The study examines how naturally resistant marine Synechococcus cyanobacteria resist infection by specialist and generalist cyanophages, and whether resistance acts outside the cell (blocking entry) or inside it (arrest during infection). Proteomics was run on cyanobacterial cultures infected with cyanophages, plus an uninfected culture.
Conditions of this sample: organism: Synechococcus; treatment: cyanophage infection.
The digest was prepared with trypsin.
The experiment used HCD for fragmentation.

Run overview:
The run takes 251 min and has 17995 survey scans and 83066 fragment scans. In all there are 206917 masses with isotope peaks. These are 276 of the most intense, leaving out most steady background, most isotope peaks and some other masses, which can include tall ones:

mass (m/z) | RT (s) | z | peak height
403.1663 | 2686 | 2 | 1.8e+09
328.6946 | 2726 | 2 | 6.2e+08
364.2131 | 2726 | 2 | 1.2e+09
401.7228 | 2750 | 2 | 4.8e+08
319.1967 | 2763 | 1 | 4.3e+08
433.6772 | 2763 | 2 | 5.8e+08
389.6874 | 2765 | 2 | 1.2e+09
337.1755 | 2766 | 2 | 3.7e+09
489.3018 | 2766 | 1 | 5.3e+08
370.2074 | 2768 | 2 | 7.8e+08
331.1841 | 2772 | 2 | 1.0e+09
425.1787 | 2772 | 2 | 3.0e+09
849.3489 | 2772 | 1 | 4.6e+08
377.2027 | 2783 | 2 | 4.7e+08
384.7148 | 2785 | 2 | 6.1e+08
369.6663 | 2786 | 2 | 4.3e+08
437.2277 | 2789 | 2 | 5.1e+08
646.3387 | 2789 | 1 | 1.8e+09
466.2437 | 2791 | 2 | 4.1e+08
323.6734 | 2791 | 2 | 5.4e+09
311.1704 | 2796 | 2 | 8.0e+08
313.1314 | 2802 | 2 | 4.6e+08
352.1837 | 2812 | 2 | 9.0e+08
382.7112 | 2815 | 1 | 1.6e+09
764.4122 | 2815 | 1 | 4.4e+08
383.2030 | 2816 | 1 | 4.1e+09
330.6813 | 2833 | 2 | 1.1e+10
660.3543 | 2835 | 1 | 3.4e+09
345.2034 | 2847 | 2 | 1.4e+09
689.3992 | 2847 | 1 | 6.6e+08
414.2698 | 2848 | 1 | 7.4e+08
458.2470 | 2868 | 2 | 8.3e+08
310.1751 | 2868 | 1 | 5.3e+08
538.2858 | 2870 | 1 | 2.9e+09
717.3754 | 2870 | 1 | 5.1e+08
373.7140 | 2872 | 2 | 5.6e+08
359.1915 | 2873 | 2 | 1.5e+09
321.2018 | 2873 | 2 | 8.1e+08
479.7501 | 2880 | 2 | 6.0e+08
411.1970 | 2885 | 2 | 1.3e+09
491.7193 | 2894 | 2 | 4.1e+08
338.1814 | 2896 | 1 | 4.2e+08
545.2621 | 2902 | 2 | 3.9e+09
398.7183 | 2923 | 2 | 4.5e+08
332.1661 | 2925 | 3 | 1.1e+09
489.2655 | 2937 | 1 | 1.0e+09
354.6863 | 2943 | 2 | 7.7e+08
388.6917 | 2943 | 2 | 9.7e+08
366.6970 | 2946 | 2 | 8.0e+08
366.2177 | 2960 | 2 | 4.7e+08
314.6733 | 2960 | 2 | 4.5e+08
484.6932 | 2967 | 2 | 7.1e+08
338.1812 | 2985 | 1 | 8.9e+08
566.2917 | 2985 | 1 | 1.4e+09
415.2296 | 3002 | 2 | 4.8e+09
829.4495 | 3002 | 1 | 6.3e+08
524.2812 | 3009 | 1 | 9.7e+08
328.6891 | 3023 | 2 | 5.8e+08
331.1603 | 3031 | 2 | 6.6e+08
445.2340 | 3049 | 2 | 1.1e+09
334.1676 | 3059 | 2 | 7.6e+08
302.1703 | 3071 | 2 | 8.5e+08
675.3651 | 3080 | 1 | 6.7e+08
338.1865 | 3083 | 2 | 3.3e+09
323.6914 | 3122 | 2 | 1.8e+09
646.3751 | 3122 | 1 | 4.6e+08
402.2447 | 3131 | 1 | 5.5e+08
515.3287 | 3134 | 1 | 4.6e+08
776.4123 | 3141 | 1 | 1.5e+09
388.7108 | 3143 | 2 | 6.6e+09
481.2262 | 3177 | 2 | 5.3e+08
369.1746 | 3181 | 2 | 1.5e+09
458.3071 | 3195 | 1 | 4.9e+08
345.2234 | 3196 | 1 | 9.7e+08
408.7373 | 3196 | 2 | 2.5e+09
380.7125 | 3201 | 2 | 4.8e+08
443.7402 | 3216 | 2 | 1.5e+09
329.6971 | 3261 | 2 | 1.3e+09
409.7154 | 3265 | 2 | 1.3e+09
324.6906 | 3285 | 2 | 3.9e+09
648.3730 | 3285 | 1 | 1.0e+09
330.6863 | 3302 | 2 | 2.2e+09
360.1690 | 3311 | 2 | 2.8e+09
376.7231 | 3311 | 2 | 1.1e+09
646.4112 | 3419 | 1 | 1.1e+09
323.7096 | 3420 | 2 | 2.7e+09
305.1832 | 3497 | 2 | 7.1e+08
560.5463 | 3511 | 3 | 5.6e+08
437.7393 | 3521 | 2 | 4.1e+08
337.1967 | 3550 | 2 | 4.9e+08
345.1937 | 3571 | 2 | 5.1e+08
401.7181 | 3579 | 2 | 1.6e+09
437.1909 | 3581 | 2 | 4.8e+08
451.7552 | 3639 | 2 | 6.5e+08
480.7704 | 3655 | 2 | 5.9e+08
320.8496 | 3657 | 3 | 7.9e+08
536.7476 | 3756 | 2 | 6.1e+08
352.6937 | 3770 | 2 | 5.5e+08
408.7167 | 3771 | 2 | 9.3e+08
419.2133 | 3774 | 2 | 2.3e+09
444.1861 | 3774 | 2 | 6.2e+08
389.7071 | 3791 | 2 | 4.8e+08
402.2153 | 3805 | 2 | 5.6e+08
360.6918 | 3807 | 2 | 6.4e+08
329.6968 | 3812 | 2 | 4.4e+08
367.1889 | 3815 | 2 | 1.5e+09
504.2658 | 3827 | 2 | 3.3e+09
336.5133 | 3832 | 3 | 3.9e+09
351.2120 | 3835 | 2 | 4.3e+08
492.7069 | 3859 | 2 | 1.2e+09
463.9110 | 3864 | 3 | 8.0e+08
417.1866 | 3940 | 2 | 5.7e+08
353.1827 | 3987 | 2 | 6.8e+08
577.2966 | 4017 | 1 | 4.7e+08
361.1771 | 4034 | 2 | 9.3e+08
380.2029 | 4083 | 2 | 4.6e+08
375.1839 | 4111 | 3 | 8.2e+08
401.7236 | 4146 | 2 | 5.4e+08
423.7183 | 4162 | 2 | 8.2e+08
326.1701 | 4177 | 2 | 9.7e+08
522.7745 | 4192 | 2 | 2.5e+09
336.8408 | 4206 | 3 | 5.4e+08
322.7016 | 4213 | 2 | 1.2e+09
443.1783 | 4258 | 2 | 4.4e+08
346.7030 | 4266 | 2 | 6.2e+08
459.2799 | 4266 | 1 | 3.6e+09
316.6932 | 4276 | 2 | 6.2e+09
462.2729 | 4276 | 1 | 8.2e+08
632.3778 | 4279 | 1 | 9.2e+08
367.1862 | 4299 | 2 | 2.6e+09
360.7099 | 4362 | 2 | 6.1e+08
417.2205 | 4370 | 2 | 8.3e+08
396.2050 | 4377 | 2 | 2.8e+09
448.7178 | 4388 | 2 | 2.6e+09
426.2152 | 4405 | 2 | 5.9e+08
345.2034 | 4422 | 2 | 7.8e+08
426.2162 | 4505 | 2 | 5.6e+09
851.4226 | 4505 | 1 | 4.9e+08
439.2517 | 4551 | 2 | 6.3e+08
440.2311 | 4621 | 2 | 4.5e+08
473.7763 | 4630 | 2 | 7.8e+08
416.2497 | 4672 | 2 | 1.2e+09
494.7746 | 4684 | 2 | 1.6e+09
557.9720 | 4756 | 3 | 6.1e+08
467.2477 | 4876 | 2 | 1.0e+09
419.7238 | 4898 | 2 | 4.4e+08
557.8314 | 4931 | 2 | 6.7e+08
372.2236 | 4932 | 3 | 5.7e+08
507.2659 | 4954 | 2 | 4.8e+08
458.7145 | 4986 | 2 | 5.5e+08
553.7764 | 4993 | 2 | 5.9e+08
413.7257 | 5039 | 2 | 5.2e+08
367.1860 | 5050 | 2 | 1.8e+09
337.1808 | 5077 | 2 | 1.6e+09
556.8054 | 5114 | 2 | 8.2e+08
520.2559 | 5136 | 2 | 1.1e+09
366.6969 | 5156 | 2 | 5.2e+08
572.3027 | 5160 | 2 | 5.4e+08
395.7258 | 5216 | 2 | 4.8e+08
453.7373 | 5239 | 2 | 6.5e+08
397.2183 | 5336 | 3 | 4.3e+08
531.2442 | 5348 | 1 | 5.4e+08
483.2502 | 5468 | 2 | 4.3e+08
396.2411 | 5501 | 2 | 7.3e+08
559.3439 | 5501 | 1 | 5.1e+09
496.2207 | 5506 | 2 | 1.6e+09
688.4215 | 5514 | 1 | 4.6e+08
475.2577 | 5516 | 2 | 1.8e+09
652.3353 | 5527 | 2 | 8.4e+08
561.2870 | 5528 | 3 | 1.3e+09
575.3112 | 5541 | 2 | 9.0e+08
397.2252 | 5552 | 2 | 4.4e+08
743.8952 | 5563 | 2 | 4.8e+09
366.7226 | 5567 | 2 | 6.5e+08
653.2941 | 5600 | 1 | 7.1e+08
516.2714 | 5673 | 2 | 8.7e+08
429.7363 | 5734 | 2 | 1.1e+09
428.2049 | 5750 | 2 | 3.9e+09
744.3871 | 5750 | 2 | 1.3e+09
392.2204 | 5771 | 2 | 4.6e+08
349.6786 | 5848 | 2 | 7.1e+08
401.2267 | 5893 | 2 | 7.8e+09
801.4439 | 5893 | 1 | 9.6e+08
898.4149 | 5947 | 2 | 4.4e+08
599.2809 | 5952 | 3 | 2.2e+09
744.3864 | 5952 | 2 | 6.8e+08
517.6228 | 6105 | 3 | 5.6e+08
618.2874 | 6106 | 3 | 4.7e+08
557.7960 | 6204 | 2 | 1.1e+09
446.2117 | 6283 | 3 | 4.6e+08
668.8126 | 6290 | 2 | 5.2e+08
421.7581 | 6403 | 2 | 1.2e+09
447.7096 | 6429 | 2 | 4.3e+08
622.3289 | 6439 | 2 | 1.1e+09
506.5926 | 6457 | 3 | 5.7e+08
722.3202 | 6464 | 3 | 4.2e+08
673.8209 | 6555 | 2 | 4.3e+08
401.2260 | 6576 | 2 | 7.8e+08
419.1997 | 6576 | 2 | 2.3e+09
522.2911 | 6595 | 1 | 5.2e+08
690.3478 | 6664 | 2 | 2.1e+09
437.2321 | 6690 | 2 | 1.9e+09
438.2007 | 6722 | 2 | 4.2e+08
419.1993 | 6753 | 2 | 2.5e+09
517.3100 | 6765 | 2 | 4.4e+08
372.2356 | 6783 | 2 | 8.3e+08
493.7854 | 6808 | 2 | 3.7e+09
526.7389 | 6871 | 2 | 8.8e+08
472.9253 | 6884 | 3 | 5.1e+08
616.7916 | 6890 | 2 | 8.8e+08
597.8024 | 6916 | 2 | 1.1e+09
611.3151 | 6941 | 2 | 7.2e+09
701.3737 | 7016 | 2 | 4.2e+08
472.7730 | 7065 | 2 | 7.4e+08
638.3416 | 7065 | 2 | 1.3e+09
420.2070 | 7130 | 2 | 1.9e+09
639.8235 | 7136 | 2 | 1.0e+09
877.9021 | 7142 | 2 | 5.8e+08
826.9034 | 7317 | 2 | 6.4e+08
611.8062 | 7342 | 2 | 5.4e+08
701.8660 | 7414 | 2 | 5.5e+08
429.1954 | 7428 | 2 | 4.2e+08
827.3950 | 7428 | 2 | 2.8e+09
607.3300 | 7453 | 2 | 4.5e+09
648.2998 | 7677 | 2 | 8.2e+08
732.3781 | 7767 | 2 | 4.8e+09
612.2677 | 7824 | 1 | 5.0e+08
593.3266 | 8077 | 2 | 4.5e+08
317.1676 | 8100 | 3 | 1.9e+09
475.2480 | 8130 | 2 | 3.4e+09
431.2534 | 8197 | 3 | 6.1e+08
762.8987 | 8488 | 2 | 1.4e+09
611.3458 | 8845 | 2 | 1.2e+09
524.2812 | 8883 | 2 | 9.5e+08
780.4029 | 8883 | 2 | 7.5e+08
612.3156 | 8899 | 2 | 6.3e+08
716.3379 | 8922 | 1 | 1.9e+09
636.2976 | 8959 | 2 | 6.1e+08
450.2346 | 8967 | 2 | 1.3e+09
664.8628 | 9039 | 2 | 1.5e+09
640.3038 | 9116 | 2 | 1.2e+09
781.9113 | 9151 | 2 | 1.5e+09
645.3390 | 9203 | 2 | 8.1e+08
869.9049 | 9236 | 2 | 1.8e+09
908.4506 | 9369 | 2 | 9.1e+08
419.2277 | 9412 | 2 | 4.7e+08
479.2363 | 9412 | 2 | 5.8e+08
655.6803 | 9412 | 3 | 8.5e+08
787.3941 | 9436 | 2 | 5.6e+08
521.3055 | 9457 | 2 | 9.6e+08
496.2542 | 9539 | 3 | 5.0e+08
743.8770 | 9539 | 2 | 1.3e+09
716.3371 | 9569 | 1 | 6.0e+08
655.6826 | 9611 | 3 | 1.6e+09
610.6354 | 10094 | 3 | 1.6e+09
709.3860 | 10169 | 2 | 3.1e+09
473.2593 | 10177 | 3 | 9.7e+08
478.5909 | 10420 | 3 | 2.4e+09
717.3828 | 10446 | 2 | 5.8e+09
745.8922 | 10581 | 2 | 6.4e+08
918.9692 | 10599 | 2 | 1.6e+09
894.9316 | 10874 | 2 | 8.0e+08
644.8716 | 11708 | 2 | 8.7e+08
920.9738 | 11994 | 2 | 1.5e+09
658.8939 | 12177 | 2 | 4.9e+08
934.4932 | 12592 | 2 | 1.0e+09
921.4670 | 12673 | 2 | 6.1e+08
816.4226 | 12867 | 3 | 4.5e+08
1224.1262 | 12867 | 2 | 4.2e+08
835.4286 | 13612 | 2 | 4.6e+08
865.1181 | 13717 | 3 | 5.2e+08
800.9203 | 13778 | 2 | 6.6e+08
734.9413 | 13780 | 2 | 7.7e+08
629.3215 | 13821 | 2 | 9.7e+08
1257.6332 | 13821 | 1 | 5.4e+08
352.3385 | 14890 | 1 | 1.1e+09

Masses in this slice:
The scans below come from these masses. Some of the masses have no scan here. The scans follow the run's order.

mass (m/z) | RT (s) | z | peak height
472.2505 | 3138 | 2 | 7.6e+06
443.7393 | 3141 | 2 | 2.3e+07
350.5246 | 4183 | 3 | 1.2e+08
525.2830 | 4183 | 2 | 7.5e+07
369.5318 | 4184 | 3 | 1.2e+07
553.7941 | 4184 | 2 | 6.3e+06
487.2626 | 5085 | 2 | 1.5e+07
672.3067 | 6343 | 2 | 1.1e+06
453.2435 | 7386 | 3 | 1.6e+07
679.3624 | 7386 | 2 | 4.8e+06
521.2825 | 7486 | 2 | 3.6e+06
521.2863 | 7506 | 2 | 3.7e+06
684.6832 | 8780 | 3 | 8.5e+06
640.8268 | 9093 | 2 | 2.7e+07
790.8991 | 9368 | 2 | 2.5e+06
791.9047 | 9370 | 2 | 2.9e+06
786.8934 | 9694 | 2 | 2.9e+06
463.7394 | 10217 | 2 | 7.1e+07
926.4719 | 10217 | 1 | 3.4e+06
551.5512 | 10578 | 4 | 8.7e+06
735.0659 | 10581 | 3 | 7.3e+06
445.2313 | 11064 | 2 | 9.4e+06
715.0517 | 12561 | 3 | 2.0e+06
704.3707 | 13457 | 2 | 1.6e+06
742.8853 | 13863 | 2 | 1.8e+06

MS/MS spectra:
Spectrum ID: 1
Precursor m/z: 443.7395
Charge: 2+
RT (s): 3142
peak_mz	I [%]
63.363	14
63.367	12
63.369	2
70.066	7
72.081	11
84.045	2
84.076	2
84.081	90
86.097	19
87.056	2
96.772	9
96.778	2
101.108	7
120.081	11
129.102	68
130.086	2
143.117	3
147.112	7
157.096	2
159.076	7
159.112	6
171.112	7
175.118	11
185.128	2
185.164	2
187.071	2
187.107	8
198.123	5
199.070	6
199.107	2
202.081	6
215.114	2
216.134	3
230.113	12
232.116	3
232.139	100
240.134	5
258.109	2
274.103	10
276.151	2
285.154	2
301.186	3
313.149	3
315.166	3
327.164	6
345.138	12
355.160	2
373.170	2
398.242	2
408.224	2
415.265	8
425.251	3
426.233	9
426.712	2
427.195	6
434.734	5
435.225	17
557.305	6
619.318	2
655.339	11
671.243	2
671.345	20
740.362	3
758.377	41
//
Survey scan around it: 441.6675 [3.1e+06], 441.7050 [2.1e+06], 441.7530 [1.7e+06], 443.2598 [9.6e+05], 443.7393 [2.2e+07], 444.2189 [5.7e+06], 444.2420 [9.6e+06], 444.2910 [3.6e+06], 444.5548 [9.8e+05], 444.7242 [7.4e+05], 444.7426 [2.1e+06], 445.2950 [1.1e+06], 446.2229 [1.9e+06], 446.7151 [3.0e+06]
Annotation: 175.118 y1, 232.139 y2, 557.305 y5, 671.345 y6, 758.377 y7, 216.134 b2, 655.339 b6, 215.114 y2-NH3, 427.195 y4-NH3, 740.362 y7-H2O, 198.123 b2-H2O, 199.107 b2-NH3, 313.149 b3-NH3, 425.251 b4-H2O, 426.233 b4-NH3, 101.108 a1, 434.734 p-H2O^2, 435.225 p-NH3^2, 202.081 internal SN, 315.166 internal SNL, 70.066 immonium P, 84.081 immonium K-NH3, 86.097 immonium L/I, 87.056 immonium N
Peptide: KSNLPDGR
Est. probability: 98%

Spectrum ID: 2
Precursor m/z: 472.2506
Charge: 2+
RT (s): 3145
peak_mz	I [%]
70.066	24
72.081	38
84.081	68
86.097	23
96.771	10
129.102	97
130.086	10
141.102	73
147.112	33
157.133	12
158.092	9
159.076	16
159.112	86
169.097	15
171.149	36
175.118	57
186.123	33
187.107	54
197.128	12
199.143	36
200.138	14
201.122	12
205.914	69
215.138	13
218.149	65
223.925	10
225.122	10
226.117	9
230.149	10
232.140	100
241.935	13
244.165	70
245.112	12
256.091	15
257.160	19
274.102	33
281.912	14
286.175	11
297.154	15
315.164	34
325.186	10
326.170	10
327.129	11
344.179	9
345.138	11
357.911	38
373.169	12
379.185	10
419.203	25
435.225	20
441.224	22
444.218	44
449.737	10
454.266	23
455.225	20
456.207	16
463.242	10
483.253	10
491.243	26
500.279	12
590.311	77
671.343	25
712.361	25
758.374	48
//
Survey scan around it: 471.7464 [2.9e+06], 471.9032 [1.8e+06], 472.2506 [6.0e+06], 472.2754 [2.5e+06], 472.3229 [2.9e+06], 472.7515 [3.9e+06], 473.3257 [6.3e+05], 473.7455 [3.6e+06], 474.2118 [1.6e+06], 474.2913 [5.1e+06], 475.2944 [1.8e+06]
Relative to scan 1, this peptide measures about 57.02 Da heavier. The peaks in common include that scan's y1, y2, y6 and y7. Shifted by that mass: scan 1's b6 to 712.361.
Annotation: 175.118 y1, 232.140 y2, 444.218 y4, 671.343 y6, 758.374 y7, 500.279 b4, 712.361 b6, 158.092 y1-NH3, 483.253 b4-NH3, 463.242 p-H2O^2, 297.154 internal SNL-H2O, 315.164 internal SNL, 325.186 internal NLP, 326.170 internal LPD, 70.066 immonium P, 86.097 immonium L/I
Peptide: K[Carbamidomethyl]SNLPDGR
Est. probability: 80%
Also possible: [Carbamidomethyl]-KSNLPDGR (confidence 10%)
Same sequence; the site is what is uncertain.

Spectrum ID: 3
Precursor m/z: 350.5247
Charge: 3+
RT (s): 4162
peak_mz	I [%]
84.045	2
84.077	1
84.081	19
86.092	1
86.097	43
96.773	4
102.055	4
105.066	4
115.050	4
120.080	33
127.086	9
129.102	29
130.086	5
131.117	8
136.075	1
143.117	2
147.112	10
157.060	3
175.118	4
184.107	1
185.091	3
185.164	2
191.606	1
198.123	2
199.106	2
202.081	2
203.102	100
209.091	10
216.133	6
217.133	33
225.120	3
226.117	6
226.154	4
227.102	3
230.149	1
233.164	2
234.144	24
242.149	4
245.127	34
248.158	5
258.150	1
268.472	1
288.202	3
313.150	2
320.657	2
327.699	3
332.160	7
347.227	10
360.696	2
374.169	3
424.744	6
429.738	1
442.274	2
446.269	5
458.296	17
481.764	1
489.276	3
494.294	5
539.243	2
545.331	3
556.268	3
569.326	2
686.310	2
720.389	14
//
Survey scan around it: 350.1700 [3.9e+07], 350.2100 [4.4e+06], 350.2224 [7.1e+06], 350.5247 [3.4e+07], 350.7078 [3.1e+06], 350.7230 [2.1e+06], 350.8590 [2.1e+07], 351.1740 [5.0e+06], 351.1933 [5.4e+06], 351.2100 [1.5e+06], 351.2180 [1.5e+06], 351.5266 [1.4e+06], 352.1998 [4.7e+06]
Annotation: 147.112 y1, 234.144 y2, 347.227 y3, 494.294 y4, 720.389 y6, 360.696 y6^2, 424.744 y7^2, 481.764 y8^2, 202.081 b2, 556.268 b5, 129.102 y1-H2O, 130.086 y1-NH3, 216.133 y2-H2O, 313.150 b3-NH3, 539.243 b5-NH3, 686.310 b6-NH3, 374.169 internal PEF, 84.045 immonium E-H2O, 84.081 immonium K-NH3, 86.097 immonium L/I, 102.055 immonium E, 120.080 immonium F
Peptide: SNKPEFISK
Est. probability: 99%

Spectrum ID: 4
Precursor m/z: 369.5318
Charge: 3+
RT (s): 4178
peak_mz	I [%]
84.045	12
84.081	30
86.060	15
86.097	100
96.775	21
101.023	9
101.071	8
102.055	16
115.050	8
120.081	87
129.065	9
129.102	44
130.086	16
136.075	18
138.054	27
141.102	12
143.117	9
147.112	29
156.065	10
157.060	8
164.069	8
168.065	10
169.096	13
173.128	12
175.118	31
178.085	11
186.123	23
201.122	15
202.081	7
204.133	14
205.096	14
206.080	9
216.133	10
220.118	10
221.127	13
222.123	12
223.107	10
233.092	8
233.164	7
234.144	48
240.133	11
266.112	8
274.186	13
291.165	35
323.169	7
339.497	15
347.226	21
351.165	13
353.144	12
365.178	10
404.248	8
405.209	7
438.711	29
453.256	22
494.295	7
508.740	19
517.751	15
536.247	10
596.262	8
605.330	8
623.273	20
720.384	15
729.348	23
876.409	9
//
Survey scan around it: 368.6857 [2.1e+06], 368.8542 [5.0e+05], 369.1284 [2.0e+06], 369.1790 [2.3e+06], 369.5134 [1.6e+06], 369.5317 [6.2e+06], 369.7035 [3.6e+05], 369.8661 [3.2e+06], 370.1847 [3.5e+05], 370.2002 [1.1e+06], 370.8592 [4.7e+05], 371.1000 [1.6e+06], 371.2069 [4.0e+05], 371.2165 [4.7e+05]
Compared with scan 3, this peptide measures about 57.02 Da heavier. Recurring here: scan 3's b2, y1, y2, y3, y4 and y6. Shifted by that mass, divided by the ion's charge: that scan's y7^2 to 453.256.
Annotation: 147.112 y1, 234.144 y2, 347.226 y3, 494.295 y4, 720.384 y6, 453.256 y7^2, 202.081 b2, 129.102 y1-H2O, 130.086 y1-NH3, 216.133 y2-H2O, 605.330 y5-H2O, 596.262 b5-NH3, 84.045 immonium E-H2O, 84.081 immonium K-NH3, 86.097 immonium L/I, 102.055 immonium E, 120.081 immonium F
Peptide: SNK[Carbamidomethyl]PEFISK
Est. probability: 70%

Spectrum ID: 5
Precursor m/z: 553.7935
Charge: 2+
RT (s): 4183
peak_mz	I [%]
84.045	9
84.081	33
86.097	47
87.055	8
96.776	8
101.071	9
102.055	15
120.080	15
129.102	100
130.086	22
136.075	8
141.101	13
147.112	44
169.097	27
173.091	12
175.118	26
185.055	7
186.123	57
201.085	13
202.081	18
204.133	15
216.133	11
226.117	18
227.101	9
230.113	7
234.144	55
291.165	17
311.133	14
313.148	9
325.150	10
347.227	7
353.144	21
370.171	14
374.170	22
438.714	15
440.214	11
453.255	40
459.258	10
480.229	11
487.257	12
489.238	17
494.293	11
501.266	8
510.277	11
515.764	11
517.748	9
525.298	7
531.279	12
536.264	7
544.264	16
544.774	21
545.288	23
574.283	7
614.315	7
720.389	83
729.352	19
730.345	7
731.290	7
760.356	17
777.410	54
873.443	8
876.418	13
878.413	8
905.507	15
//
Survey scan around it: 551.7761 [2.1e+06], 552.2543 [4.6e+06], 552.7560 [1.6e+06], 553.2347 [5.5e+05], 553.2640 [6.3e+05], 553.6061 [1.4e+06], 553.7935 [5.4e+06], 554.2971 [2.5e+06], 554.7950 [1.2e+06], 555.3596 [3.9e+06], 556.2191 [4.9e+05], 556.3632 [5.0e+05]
Compared with scan 3, the neutral mass is about 57.02 Da heavier. Shared peaks include that scan's b2, y1, y2, y3, y4 and y6. Shifted by that mass, divided by the ion's charge: scan 3's y7^2 to 453.255, y8^2 to 510.277.
Annotation: 147.112 y1, 234.144 y2, 347.227 y3, 494.293 y4, 720.389 y6, 905.507 y7, 453.255 y7^2, 510.277 y8^2, 202.081 b2, 760.356 b6, 873.443 b7, 129.102 y1-H2O, 130.086 y1-NH3, 216.133 y2-H2O, 185.055 b2-NH3, 370.171 b3-NH3, 374.170 internal PEF, 574.283 internal PEFIS, 84.045 immonium E-H2O, 84.081 immonium K-NH3, 86.097 immonium L/I, 87.055 immonium N, 102.055 immonium E, 120.080 immonium F
Peptide: SNK[Carbamidomethyl]PEFISK
Est. probability: 60%
Also possible: SNKPE[Carbamidomethyl]FISK (confidence 10%)
Same sequence; the site is what is uncertain.

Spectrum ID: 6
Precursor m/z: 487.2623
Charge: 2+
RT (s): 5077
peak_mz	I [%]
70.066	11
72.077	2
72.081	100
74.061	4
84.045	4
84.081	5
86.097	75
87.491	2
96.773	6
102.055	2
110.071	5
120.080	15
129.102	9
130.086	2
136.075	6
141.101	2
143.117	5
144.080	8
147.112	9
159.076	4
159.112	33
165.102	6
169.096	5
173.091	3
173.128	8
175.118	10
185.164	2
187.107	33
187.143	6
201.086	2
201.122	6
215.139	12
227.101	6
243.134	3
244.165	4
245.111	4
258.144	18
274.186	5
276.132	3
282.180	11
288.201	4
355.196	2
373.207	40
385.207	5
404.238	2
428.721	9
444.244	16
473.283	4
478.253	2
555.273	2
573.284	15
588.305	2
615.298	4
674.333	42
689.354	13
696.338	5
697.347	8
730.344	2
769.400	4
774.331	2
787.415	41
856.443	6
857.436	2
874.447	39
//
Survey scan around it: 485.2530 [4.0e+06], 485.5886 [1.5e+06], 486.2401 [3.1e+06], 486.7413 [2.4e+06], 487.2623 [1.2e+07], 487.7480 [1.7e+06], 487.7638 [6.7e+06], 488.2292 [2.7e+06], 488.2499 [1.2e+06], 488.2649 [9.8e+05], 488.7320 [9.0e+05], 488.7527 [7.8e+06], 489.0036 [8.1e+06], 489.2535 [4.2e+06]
Annotation: 147.112 y1, 373.207 y3, 444.244 y4, 573.284 y5, 674.333 y6, 787.415 y7, 874.447 y8, 187.107 b2, 129.102 y1-H2O, 130.086 y1-NH3, 258.144 y2-H2O, 355.196 y3-H2O, 555.273 y5-H2O, 769.400 y7-H2O, 385.207 y7-H2O^2, 856.443 y8-H2O, 428.721 y8-H2O^2, 169.096 b2-H2O, 282.180 b3-H2O, 159.112 a2, 478.253 p-H2O^2, 173.091 internal EA-CO, 173.128 internal SL-CO, 187.143 internal LT-CO, 201.086 internal EA, 201.122 internal SL, 215.139 internal LT, 227.101 internal PE, 70.066 immonium P, 72.081 immonium V, 74.061 immonium T, 84.045 immonium E-H2O, 84.081 immonium K-NH3, 86.097 immonium L/I, 102.055 immonium E
Peptide: VSLTEAPEK
Est. probability: 99%

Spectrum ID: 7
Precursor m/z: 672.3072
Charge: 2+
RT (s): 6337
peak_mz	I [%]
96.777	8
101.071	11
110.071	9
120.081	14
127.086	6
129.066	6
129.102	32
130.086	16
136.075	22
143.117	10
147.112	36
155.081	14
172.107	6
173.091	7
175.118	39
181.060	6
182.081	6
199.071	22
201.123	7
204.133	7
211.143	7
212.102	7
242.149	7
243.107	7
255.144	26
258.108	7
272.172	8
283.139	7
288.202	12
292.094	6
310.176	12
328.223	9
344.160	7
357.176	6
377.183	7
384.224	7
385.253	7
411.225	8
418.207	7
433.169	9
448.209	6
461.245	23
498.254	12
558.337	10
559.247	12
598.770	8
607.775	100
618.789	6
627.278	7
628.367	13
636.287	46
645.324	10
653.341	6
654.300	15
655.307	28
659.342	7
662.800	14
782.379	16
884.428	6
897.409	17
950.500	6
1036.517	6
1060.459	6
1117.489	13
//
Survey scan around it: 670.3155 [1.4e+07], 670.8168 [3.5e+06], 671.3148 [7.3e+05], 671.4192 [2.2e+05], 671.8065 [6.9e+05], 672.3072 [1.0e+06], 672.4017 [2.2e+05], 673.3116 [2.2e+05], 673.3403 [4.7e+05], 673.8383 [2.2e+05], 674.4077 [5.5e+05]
Annotation: 147.112 y1, 310.176 y2, 411.225 y3, 498.254 y4, 645.324 y5, 782.379 y6, 897.409 y7, 1060.459 y8, 1117.489 y9, 559.247 y9^2, 607.775 y10^2, 636.287 y11^2, 129.066 b2, 283.139 b4, 129.102 y1-H2O, 130.086 y1-NH3, 598.770 y10-H2O^2, 627.278 y11-H2O^2, 101.071 a2, 255.144 a4, 662.800 p-H2O^2, 127.086 internal GP-CO, 155.081 internal GP, 212.102 internal GPG, 433.169 internal PGYD, 110.071 immonium H, 120.081 immonium F, 136.075 immonium Y
Peptide: AGPGYDHFSTYK picked at isotope +1
Est. probability: 99%

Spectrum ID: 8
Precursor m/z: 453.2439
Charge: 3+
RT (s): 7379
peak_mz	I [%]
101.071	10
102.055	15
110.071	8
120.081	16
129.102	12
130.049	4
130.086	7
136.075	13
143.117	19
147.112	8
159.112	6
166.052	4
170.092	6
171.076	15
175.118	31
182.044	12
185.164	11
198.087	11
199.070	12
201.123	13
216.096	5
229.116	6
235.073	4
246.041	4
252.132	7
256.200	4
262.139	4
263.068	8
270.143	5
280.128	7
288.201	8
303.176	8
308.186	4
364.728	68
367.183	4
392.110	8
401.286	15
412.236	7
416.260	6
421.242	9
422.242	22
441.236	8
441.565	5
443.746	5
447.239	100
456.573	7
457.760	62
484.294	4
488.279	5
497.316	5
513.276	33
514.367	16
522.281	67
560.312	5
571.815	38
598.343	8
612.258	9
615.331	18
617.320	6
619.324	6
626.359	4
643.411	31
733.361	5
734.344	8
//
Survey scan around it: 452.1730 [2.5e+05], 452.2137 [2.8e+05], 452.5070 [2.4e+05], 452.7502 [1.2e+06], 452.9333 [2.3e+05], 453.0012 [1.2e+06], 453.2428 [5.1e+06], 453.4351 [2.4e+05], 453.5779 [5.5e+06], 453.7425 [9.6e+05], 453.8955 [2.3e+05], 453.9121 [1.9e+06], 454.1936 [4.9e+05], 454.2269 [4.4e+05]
Annotation: 175.118 y1, 308.186 y5^2, 364.728 y6^2, 422.242 y7^2, 457.760 y8^2, 522.281 y9^2, 571.815 y10^2, 615.331 y11^2, 216.096 b2, 484.294 y4-NH3, 598.343 y5-NH3, 513.276 y9-H2O^2, 198.087 b2-H2O, 199.070 b2-NH3, 612.258 b6-H2O, 101.071 a1, 447.239 p-H2O^3, 201.123 internal VE-CO, 229.116 internal VE, 102.055 immonium E
Peptide: QSVEADINGLRR
Est. probability: 99%

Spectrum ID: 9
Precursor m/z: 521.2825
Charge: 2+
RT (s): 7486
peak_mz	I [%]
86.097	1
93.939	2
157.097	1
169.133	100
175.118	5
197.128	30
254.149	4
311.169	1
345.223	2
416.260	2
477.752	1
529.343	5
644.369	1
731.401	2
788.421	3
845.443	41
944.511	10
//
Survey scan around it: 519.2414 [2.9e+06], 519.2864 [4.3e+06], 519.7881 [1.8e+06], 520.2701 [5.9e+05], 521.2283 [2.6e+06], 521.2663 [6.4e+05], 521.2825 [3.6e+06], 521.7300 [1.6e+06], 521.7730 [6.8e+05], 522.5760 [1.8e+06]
Annotation: 175.118 y1, 345.223 y3, 416.260 y4, 529.343 y5, 644.369 y6, 731.401 y7, 788.421 y8, 845.443 y9, 944.511 y10, 197.128 b2, 254.149 b3, 311.169 b4, 169.133 a2, 157.097 internal VG, 86.097 immonium L/I
Peptide: PVGGSDLAGLR
Est. probability: 90%

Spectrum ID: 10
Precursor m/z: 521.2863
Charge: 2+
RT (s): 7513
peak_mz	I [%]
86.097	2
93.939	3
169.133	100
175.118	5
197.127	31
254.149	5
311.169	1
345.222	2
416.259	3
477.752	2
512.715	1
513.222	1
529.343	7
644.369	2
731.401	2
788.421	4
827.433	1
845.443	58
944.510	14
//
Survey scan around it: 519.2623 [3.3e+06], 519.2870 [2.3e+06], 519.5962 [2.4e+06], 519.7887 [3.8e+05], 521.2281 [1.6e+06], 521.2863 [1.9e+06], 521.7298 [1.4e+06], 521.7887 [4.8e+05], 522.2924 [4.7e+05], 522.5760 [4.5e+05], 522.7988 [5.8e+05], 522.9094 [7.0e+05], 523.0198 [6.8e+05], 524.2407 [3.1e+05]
Same precursor as scan 9 and at about the same time. Shared peaks include scan 9's y3, y4, y5, y6, y7, y8, y9 and y10.
Annotation: 175.118 y1, 345.222 y3, 416.259 y4, 529.343 y5, 644.369 y6, 731.401 y7, 788.421 y8, 845.443 y9, 944.510 y10, 197.127 b2, 254.149 b3, 311.169 b4, 513.222 b6, 827.433 y9-H2O, 169.133 a2, 86.097 immonium L/I
Peptide: PVGGSDLAGLR
Est. probability: 99%

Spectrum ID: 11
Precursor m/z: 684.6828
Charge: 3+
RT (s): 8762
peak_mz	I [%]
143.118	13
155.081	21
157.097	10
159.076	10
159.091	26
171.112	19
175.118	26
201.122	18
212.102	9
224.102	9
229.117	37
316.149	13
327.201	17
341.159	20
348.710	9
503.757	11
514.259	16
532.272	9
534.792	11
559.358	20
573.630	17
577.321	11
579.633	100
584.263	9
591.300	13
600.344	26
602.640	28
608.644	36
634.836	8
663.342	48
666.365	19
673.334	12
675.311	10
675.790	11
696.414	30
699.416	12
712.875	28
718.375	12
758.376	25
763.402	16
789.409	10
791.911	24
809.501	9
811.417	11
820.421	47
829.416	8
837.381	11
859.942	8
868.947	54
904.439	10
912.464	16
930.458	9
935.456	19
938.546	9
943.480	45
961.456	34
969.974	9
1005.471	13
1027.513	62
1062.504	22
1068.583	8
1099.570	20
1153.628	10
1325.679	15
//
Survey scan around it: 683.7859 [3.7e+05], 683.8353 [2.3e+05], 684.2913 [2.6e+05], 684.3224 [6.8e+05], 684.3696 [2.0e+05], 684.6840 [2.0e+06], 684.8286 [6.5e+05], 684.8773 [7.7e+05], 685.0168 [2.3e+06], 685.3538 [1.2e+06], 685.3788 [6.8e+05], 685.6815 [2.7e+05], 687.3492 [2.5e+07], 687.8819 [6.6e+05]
Annotation: nothing assigned
Peptide: unknown

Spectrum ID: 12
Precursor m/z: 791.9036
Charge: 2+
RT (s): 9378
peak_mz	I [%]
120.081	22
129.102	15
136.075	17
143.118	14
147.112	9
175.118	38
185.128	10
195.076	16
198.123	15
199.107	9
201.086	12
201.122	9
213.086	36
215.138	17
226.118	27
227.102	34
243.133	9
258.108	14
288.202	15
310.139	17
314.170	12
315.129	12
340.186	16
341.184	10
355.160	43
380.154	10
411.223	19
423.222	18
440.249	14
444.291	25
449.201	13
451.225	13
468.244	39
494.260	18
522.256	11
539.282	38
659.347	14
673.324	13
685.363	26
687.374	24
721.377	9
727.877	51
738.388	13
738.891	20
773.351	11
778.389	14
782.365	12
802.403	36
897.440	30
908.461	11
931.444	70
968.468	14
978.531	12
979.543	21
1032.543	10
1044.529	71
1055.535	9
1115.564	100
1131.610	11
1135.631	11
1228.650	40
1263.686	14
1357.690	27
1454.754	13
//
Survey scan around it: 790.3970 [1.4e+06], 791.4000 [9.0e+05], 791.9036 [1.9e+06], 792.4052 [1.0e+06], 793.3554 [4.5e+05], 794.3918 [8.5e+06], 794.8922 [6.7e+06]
Annotation: 175.118 y1, 1454.754 y13, 727.877 y13^2, 258.108 b3, 685.363 b7
Peptide: AGELRTGHQRTGSGR
Est. probability: 60%

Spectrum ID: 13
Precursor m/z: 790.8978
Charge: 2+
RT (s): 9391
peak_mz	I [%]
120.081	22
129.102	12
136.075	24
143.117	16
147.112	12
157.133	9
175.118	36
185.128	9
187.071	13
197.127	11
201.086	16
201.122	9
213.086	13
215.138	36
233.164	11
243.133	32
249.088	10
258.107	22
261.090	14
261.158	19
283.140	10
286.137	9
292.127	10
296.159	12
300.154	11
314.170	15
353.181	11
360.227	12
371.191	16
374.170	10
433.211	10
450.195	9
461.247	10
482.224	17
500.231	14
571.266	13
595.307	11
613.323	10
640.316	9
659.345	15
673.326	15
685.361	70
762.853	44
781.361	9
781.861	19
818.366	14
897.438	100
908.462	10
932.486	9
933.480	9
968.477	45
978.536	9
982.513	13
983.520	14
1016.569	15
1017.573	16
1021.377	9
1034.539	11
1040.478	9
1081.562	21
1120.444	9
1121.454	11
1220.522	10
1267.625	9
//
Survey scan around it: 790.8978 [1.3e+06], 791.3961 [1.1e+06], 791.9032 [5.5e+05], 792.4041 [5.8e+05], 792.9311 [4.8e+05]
Annotation: 175.118 y1, 685.361 y6, 897.438 y8, 968.477 y9, 1081.562 y10, 1267.625 y12, 243.133 b2, 314.170 b3, 371.191 b4, 500.231 b5, 613.323 b6, 296.159 b3-H2O, 353.181 b4-H2O, 482.224 b5-H2O, 595.307 b6-H2O, 215.138 a2, 157.133 internal LA-CO, 185.128 internal LA, 187.071 internal GE, 213.086 internal PD, 258.107 internal AGE, 300.154 internal GEL
Peptide: ELAGELAPDPLNADR
Est. probability: 99%

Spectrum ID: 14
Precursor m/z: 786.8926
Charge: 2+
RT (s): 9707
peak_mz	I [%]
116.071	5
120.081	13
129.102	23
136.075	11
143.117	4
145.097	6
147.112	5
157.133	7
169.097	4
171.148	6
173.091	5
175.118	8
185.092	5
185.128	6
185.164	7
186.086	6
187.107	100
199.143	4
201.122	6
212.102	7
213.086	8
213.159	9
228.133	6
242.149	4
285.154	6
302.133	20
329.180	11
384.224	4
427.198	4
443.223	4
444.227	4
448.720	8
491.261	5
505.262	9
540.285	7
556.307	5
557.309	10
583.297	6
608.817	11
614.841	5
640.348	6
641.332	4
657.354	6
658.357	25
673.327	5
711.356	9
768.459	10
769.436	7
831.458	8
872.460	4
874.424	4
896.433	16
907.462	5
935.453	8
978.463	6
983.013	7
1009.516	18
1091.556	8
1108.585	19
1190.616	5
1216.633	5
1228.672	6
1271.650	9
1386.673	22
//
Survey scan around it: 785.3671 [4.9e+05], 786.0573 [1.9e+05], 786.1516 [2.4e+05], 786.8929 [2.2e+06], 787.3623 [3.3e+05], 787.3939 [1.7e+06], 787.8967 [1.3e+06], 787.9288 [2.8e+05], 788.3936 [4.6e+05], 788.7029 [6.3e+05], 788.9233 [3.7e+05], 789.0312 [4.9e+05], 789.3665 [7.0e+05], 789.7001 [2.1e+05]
Annotation: 187.107 y2, 302.133 y3, 185.128 b2, 242.149 b3, 583.297 b6, 711.356 b7, 896.433 b9, 448.720 b9^2, 1009.516 b10, 505.262 b10^2, 1108.585 b11, 1271.650 b12, 1386.673 b13, 169.097 y2-H2O, 1091.556 b11-NH3, 157.133 a2, 185.092 internal DP-CO, 185.164 internal LV-CO, 186.086 internal QG, 213.086 internal DP, 213.159 internal LV, 228.133 internal LGG, 120.081 immonium F, 136.075 immonium Y
Peptide: ALGGHFQGQLVYDPA
Est. probability: 99%

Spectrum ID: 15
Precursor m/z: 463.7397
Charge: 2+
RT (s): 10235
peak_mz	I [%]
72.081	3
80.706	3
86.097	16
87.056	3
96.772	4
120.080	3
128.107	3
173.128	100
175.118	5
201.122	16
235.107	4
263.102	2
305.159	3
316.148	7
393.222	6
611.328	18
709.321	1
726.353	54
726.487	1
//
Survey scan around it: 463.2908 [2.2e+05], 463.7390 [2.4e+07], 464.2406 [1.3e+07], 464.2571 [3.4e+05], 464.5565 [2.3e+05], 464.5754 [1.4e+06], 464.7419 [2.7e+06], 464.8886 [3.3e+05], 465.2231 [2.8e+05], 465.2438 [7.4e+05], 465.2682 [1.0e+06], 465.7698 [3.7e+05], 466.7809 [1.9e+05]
Annotation: 175.118 y1, 393.222 y3, 611.328 y5, 726.353 y6, 201.122 b2, 316.148 b3, 305.159 y2-NH3, 709.321 y6-NH3, 173.128 a2, 235.107 internal DF-CO, 263.102 internal DF, 86.097 immonium L/I, 120.080 immonium F
Peptide: SIDFAAFR
Est. probability: 95%

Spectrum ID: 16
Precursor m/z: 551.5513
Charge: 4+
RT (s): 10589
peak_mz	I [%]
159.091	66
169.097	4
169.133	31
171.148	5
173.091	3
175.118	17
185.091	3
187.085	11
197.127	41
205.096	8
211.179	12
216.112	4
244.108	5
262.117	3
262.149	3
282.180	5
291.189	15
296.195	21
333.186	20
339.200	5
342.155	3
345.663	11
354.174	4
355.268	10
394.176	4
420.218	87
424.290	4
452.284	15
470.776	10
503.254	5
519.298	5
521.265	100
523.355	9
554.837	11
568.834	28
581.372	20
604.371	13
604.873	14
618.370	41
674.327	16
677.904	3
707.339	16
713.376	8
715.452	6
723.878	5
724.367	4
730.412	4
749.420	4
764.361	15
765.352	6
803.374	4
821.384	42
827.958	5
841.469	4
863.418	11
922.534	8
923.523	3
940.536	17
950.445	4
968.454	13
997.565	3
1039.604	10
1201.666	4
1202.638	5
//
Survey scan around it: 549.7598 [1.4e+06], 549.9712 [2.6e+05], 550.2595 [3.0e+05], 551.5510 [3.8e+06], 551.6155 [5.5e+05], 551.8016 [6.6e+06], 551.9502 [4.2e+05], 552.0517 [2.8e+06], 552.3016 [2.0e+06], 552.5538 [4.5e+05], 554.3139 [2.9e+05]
Annotation: 175.118 y1, 262.149 y2, 333.186 y3, 420.218 y4, 521.265 y5, 707.339 y6, 354.174 y6^2, 764.361 y7, 821.384 y8, 968.454 y9, 355.268 b3, 713.376 b6, 841.469 b7, 940.536 b8, 470.776 b8^2, 519.298 b9^2, 568.834 b10^2, 618.370 b11^2, 503.254 y5-H2O, 345.663 y6-NH3^2, 803.374 y8-H2O, 950.445 y9-H2O, 169.133 b3-H2O^2, 452.284 b4-H2O, 922.534 b8-H2O, 923.523 b8-NH3, 197.127 internal VP, 205.096 internal FG, 216.112 internal GW-CO, 244.108 internal GW, 262.117 internal FGG, 296.195 internal VPV, 424.290 internal KVPV, 159.091 immonium W
Peptide: KLIDQDKVPVVFGGWTSASR
Est. probability: 99%

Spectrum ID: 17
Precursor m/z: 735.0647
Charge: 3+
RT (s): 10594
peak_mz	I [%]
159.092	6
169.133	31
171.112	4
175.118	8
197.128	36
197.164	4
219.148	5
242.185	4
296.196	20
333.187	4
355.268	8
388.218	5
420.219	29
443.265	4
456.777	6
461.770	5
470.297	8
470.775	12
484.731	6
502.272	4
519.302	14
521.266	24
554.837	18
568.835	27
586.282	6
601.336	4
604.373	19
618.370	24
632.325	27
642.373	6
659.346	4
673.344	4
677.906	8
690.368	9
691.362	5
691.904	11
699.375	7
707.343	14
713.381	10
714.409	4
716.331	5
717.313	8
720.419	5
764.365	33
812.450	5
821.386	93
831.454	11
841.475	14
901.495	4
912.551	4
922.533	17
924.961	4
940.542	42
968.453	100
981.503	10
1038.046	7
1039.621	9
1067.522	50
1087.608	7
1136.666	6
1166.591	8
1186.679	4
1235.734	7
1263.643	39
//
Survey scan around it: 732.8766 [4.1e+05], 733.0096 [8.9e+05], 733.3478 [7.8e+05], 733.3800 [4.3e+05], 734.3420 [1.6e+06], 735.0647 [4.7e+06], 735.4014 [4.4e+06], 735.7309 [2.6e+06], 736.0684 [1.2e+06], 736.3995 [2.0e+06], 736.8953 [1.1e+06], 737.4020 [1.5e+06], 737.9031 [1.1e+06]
The same neutral mass as scan 16, at another charge and at about the same time. The peaks in common include scan 16's y1, y3, y4, y5, y6, y7, y8 and y9.
Annotation: 175.118 y1, 333.187 y3, 420.219 y4, 521.266 y5, 707.343 y6, 764.365 y7, 821.386 y8, 968.453 y9, 484.731 y9^2, 1067.522 y10, 1166.591 y11, 1263.643 y12, 632.325 y12^2, 924.961 y17^2, 981.503 y18^2, 1038.046 y19^2, 242.185 b2, 355.268 b3, 470.297 b4, 713.381 b6, 841.475 b7, 940.542 b8, 470.775 b8^2, 519.302 b9^2, 1136.666 b10, 568.835 b10^2, 1235.734 b11, 618.370 b11^2, 691.904 b12^2, 720.419 b13^2, 673.344 y13-NH3^2, 169.133 b3-H2O^2, 922.533 b8-H2O, 461.770 b8-H2O^2, 912.551 a8, 197.128 internal VP, 296.196 internal VPV, 443.265 internal PVVF, 159.092 immonium W
Peptide: KLIDQDKVPVVFGGWTSASR
Est. probability: 99%

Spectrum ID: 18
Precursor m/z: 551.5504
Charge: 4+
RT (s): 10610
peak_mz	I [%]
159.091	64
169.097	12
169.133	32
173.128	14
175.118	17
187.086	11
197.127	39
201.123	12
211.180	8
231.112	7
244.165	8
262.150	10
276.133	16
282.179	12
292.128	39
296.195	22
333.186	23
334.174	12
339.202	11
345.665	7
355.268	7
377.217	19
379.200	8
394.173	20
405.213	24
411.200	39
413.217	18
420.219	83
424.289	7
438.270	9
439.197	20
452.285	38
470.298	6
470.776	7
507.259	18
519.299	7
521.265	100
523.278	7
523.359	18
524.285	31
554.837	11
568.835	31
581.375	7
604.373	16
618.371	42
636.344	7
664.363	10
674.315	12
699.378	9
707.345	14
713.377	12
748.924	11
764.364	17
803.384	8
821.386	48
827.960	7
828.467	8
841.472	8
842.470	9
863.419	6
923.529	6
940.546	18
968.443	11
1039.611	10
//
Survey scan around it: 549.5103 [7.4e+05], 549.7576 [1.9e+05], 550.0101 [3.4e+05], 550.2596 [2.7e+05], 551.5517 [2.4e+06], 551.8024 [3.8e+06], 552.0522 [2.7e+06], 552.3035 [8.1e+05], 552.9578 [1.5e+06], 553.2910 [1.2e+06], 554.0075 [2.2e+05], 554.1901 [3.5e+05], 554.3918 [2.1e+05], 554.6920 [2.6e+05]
The same neutral mass as scan 17, at another charge and at about the same time. Recurring here: scan 17's y1, y3, y4, y5, y6, y7, y8 and y9.
Annotation: 175.118 y1, 262.150 y2, 333.186 y3, 420.219 y4, 521.265 y5, 707.345 y6, 764.364 y7, 821.386 y8, 411.200 y8^2, 968.443 y9, 355.268 b3, 470.298 b4, 713.377 b6, 841.472 b7, 940.546 b8, 470.776 b8^2, 519.299 b9^2, 568.835 b10^2, 618.371 b11^2, 748.924 b14^2, 345.665 y6-NH3^2, 803.384 y8-H2O, 169.133 b3-H2O^2, 452.285 b4-H2O, 197.127 internal VP, 296.195 internal VPV, 424.289 internal KVPV, 159.091 immonium W
Peptide: KLIDQDKVPVVFGGWTSASR
Est. probability: 99%

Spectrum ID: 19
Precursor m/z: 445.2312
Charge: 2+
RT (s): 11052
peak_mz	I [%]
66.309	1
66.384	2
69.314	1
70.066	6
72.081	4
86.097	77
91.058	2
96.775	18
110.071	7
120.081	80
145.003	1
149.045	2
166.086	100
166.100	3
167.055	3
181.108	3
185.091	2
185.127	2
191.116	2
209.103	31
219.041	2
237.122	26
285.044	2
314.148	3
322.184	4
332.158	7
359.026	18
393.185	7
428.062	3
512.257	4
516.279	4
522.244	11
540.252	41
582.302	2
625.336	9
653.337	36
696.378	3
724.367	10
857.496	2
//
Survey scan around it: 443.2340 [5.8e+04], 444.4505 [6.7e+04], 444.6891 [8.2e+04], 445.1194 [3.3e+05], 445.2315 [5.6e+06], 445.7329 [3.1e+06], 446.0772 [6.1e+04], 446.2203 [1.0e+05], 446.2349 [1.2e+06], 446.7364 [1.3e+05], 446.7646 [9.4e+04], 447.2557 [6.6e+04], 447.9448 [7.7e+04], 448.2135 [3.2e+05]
Annotation: 166.086 y1, 237.122 y2, 209.103 b2, 393.185 b4, 540.252 b5, 653.337 b6, 724.367 b7, 522.244 b5-H2O, 181.108 a2, 512.257 a5, 696.378 a7, 185.091 internal PS, 185.127 internal LA, 314.148 internal PSF-H2O, 332.158 internal PSF, 516.279 internal PSFLA, 70.066 immonium P, 86.097 immonium L/I, 110.071 immonium H, 120.081 immonium F
Peptide: HAPSFLAF
Est. probability: 98%

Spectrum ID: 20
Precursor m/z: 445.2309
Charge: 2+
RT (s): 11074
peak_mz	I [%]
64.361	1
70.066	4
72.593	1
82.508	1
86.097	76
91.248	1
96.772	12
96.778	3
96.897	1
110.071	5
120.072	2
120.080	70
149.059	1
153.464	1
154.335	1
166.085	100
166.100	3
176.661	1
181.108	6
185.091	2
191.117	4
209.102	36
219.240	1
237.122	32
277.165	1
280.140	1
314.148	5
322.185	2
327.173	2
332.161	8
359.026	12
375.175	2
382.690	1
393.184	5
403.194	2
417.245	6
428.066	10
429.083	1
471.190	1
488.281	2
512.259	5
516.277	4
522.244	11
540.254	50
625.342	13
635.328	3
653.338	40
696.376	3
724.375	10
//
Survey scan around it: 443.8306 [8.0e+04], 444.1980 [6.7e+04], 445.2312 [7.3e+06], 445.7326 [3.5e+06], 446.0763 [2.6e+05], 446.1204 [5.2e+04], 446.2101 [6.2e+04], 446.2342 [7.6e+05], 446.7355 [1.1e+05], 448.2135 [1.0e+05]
Same precursor as scan 19 and at about the same time. Shared peaks include scan 19's b2, b4, b5, b6, b7, y1 and y2.
Annotation: 166.085 y1, 237.122 y2, 209.102 b2, 393.184 b4, 540.254 b5, 653.338 b6, 327.173 b6^2, 724.375 b7, 375.175 b4-H2O, 522.244 b5-H2O, 635.328 b6-H2O, 181.108 a2, 512.259 a5, 625.342 a6, 696.376 a7, 185.091 internal PS, 314.148 internal PSF-H2O, 332.161 internal PSF, 403.194 internal APSF, 516.277 internal PSFLA, 70.066 immonium P, 86.097 immonium L/I, 110.071 immonium H, 120.080 immonium F
Peptide: HAPSFLAF
Est. probability: 98%

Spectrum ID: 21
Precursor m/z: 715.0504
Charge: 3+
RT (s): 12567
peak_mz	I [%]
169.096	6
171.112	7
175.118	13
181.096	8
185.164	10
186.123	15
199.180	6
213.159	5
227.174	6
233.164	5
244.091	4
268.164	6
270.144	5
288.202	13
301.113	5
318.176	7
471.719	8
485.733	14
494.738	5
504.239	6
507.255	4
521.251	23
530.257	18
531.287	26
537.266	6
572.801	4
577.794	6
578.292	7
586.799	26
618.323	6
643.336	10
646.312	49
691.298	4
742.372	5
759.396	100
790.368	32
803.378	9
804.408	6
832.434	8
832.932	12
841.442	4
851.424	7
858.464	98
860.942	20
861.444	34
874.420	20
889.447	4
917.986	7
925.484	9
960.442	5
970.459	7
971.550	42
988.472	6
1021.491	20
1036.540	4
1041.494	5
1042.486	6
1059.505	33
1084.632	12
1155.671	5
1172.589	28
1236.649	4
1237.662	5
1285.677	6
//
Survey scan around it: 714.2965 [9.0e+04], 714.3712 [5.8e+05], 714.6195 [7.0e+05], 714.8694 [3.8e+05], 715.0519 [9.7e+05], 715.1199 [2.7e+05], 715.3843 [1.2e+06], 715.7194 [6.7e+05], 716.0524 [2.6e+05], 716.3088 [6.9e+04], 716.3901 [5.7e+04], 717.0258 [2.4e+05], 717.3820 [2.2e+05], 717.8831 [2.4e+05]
Annotation: 175.118 y1, 288.202 y2, 531.287 y4, 646.312 y5, 759.396 y6, 858.464 y7, 971.550 y8, 1084.632 y9, 1155.671 y10, 618.323 b5, 790.368 b7, 988.472 b9, 494.738 b9^2, 1059.505 b10, 530.257 b10^2, 1172.589 b11, 586.799 b11^2, 1285.677 b12, 643.336 b12^2, 742.372 y6-NH3, 841.442 y7-NH3, 268.164 b2-H2O, 970.459 b9-H2O, 485.733 b9-H2O^2, 1041.494 b10-H2O, 1042.486 b10-NH3, 521.251 b10-H2O^2, 577.794 b11-H2O^2, 185.164 internal LV-CO, 199.180 internal LL-CO, 213.159 internal LV, 227.174 internal LL, 244.091 internal NE, 270.144 internal PTA, 578.292 b11-H2O^2 13C
Peptide: VK[Carboxymethyl]FANGDPTALLVIDNELR
Est. probability: 70%

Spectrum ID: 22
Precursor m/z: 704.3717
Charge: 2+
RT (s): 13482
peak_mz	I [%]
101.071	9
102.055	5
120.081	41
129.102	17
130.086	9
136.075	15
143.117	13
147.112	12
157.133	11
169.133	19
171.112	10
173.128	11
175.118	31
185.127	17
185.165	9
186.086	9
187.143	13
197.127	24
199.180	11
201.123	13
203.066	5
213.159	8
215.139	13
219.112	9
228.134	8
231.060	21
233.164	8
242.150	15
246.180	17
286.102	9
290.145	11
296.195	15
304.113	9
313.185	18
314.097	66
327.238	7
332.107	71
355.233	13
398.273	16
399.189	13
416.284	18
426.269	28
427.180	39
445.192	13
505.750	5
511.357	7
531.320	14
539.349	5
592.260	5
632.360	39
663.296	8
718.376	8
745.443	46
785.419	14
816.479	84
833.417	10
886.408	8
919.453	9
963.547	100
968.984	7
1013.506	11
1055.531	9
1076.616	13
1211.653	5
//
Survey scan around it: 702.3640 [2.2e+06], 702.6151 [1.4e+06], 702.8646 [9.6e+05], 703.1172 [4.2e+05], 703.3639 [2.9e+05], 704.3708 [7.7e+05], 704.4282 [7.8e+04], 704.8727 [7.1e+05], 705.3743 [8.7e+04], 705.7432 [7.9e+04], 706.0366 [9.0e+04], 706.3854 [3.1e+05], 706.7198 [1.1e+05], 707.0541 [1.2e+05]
Annotation: 147.112 y1, 246.180 y2, 416.284 y4, 632.360 y6, 745.443 y7, 816.479 y8, 963.547 y9, 231.060 b2, 332.107 b3, 445.192 b4, 592.260 b5, 663.296 b6, 129.102 y1-H2O, 130.086 y1-NH3, 398.273 y4-H2O, 314.097 b3-H2O, 427.180 b4-H2O, 203.066 a2, 304.113 a3, 143.117 internal GI-CO, 157.133 internal AL-CO, 171.112 internal GI, 185.127 internal AL, 185.165 internal IV-CO, 187.143 internal TL-CO, 197.127 internal TL-H2O, 213.159 internal IV, 215.139 internal TL, 219.112 internal FA, 120.081 immonium F
Peptide: DDTLFALTDGIVK
Est. probability: 99%

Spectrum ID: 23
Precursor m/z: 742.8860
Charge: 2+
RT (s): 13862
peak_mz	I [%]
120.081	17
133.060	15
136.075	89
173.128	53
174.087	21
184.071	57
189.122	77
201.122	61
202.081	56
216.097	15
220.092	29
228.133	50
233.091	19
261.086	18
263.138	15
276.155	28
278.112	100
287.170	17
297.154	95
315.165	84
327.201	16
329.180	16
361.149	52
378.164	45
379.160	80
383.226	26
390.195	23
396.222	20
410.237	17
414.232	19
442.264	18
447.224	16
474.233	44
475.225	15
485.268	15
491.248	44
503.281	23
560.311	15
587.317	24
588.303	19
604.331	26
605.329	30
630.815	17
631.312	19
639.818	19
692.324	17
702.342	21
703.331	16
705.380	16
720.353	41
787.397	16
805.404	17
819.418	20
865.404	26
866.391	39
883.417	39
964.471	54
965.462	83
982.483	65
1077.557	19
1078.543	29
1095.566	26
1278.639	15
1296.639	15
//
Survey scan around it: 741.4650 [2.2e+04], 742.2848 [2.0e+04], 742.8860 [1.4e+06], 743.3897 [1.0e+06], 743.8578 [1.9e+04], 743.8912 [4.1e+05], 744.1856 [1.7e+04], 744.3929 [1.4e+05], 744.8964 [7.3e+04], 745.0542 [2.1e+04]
Annotation: 189.122 y2, 276.155 y3, 390.195 y4, 503.281 y5, 278.112 b2, 379.160 b3, 605.329 b5, 720.353 b6, 883.417 b7, 982.483 b8, 1095.566 b9, 1296.639 b11, 485.268 y5-H2O, 261.086 b2-NH3, 361.149 b3-H2O, 474.233 b4-H2O, 587.317 b5-H2O, 588.303 b5-NH3, 702.342 b6-H2O, 703.331 b6-NH3, 865.404 b7-H2O, 866.391 b7-NH3, 964.471 b8-H2O, 965.462 b8-NH3, 1077.557 b9-H2O, 1078.543 b9-NH3, 1278.639 b11-H2O, 173.128 internal SL-CO, 174.087 internal NS-CO, 184.071 internal NS-H2O, 201.122 internal SL, 202.081 internal NS, 216.097 internal NT, 228.133 internal IN, 263.138 internal YV, 297.154 internal INS-H2O, 315.165 internal INS, 327.201 internal VIN, 329.180 internal NTL, 378.164 internal DYV, 414.232 internal VINS, 442.264 internal NTLL, 491.248 internal LDYV, 136.075 immonium Y
Peptide: YNTLLDYVINSLG
Est. probability: 99%

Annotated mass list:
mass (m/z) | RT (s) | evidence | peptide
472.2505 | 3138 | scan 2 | K[Carbamidomethyl]SNLPDGR (site uncertain)
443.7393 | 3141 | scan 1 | KSNLPDGR
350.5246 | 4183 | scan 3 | SNKPEFISK
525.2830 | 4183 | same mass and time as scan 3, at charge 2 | SNKPEFISK
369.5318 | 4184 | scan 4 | SNK[Carbamidomethyl]PEFISK (uncertain)
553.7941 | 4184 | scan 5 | SNK[Carbamidomethyl]PEFISK (uncertain)
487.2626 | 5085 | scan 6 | VSLTEAPEK
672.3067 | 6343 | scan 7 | AGPGYDHFSTYK picked at isotope +1
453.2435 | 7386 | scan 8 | QSVEADINGLRR
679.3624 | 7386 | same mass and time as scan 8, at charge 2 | QSVEADINGLRR
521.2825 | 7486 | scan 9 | PVGGSDLAGLR
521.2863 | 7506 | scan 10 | PVGGSDLAGLR
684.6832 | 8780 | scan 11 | unassigned
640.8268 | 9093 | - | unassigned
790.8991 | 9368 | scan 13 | ELAGELAPDPLNADR
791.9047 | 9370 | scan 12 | AGELRTGHQRTGSGR (uncertain)
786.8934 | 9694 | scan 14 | ALGGHFQGQLVYDPA
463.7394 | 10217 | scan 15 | SIDFAAFR
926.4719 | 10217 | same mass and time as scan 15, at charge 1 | SIDFAAFR
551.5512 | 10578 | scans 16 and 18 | KLIDQDKVPVVFGGWTSASR
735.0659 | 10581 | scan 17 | KLIDQDKVPVVFGGWTSASR
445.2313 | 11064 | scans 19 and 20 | HAPSFLAF
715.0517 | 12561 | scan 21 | VK[Carboxymethyl]FANGDPTALLVIDNELR (uncertain)
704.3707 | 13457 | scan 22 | DDTLFALTDGIVK
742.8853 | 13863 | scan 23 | YNTLLDYVINSLG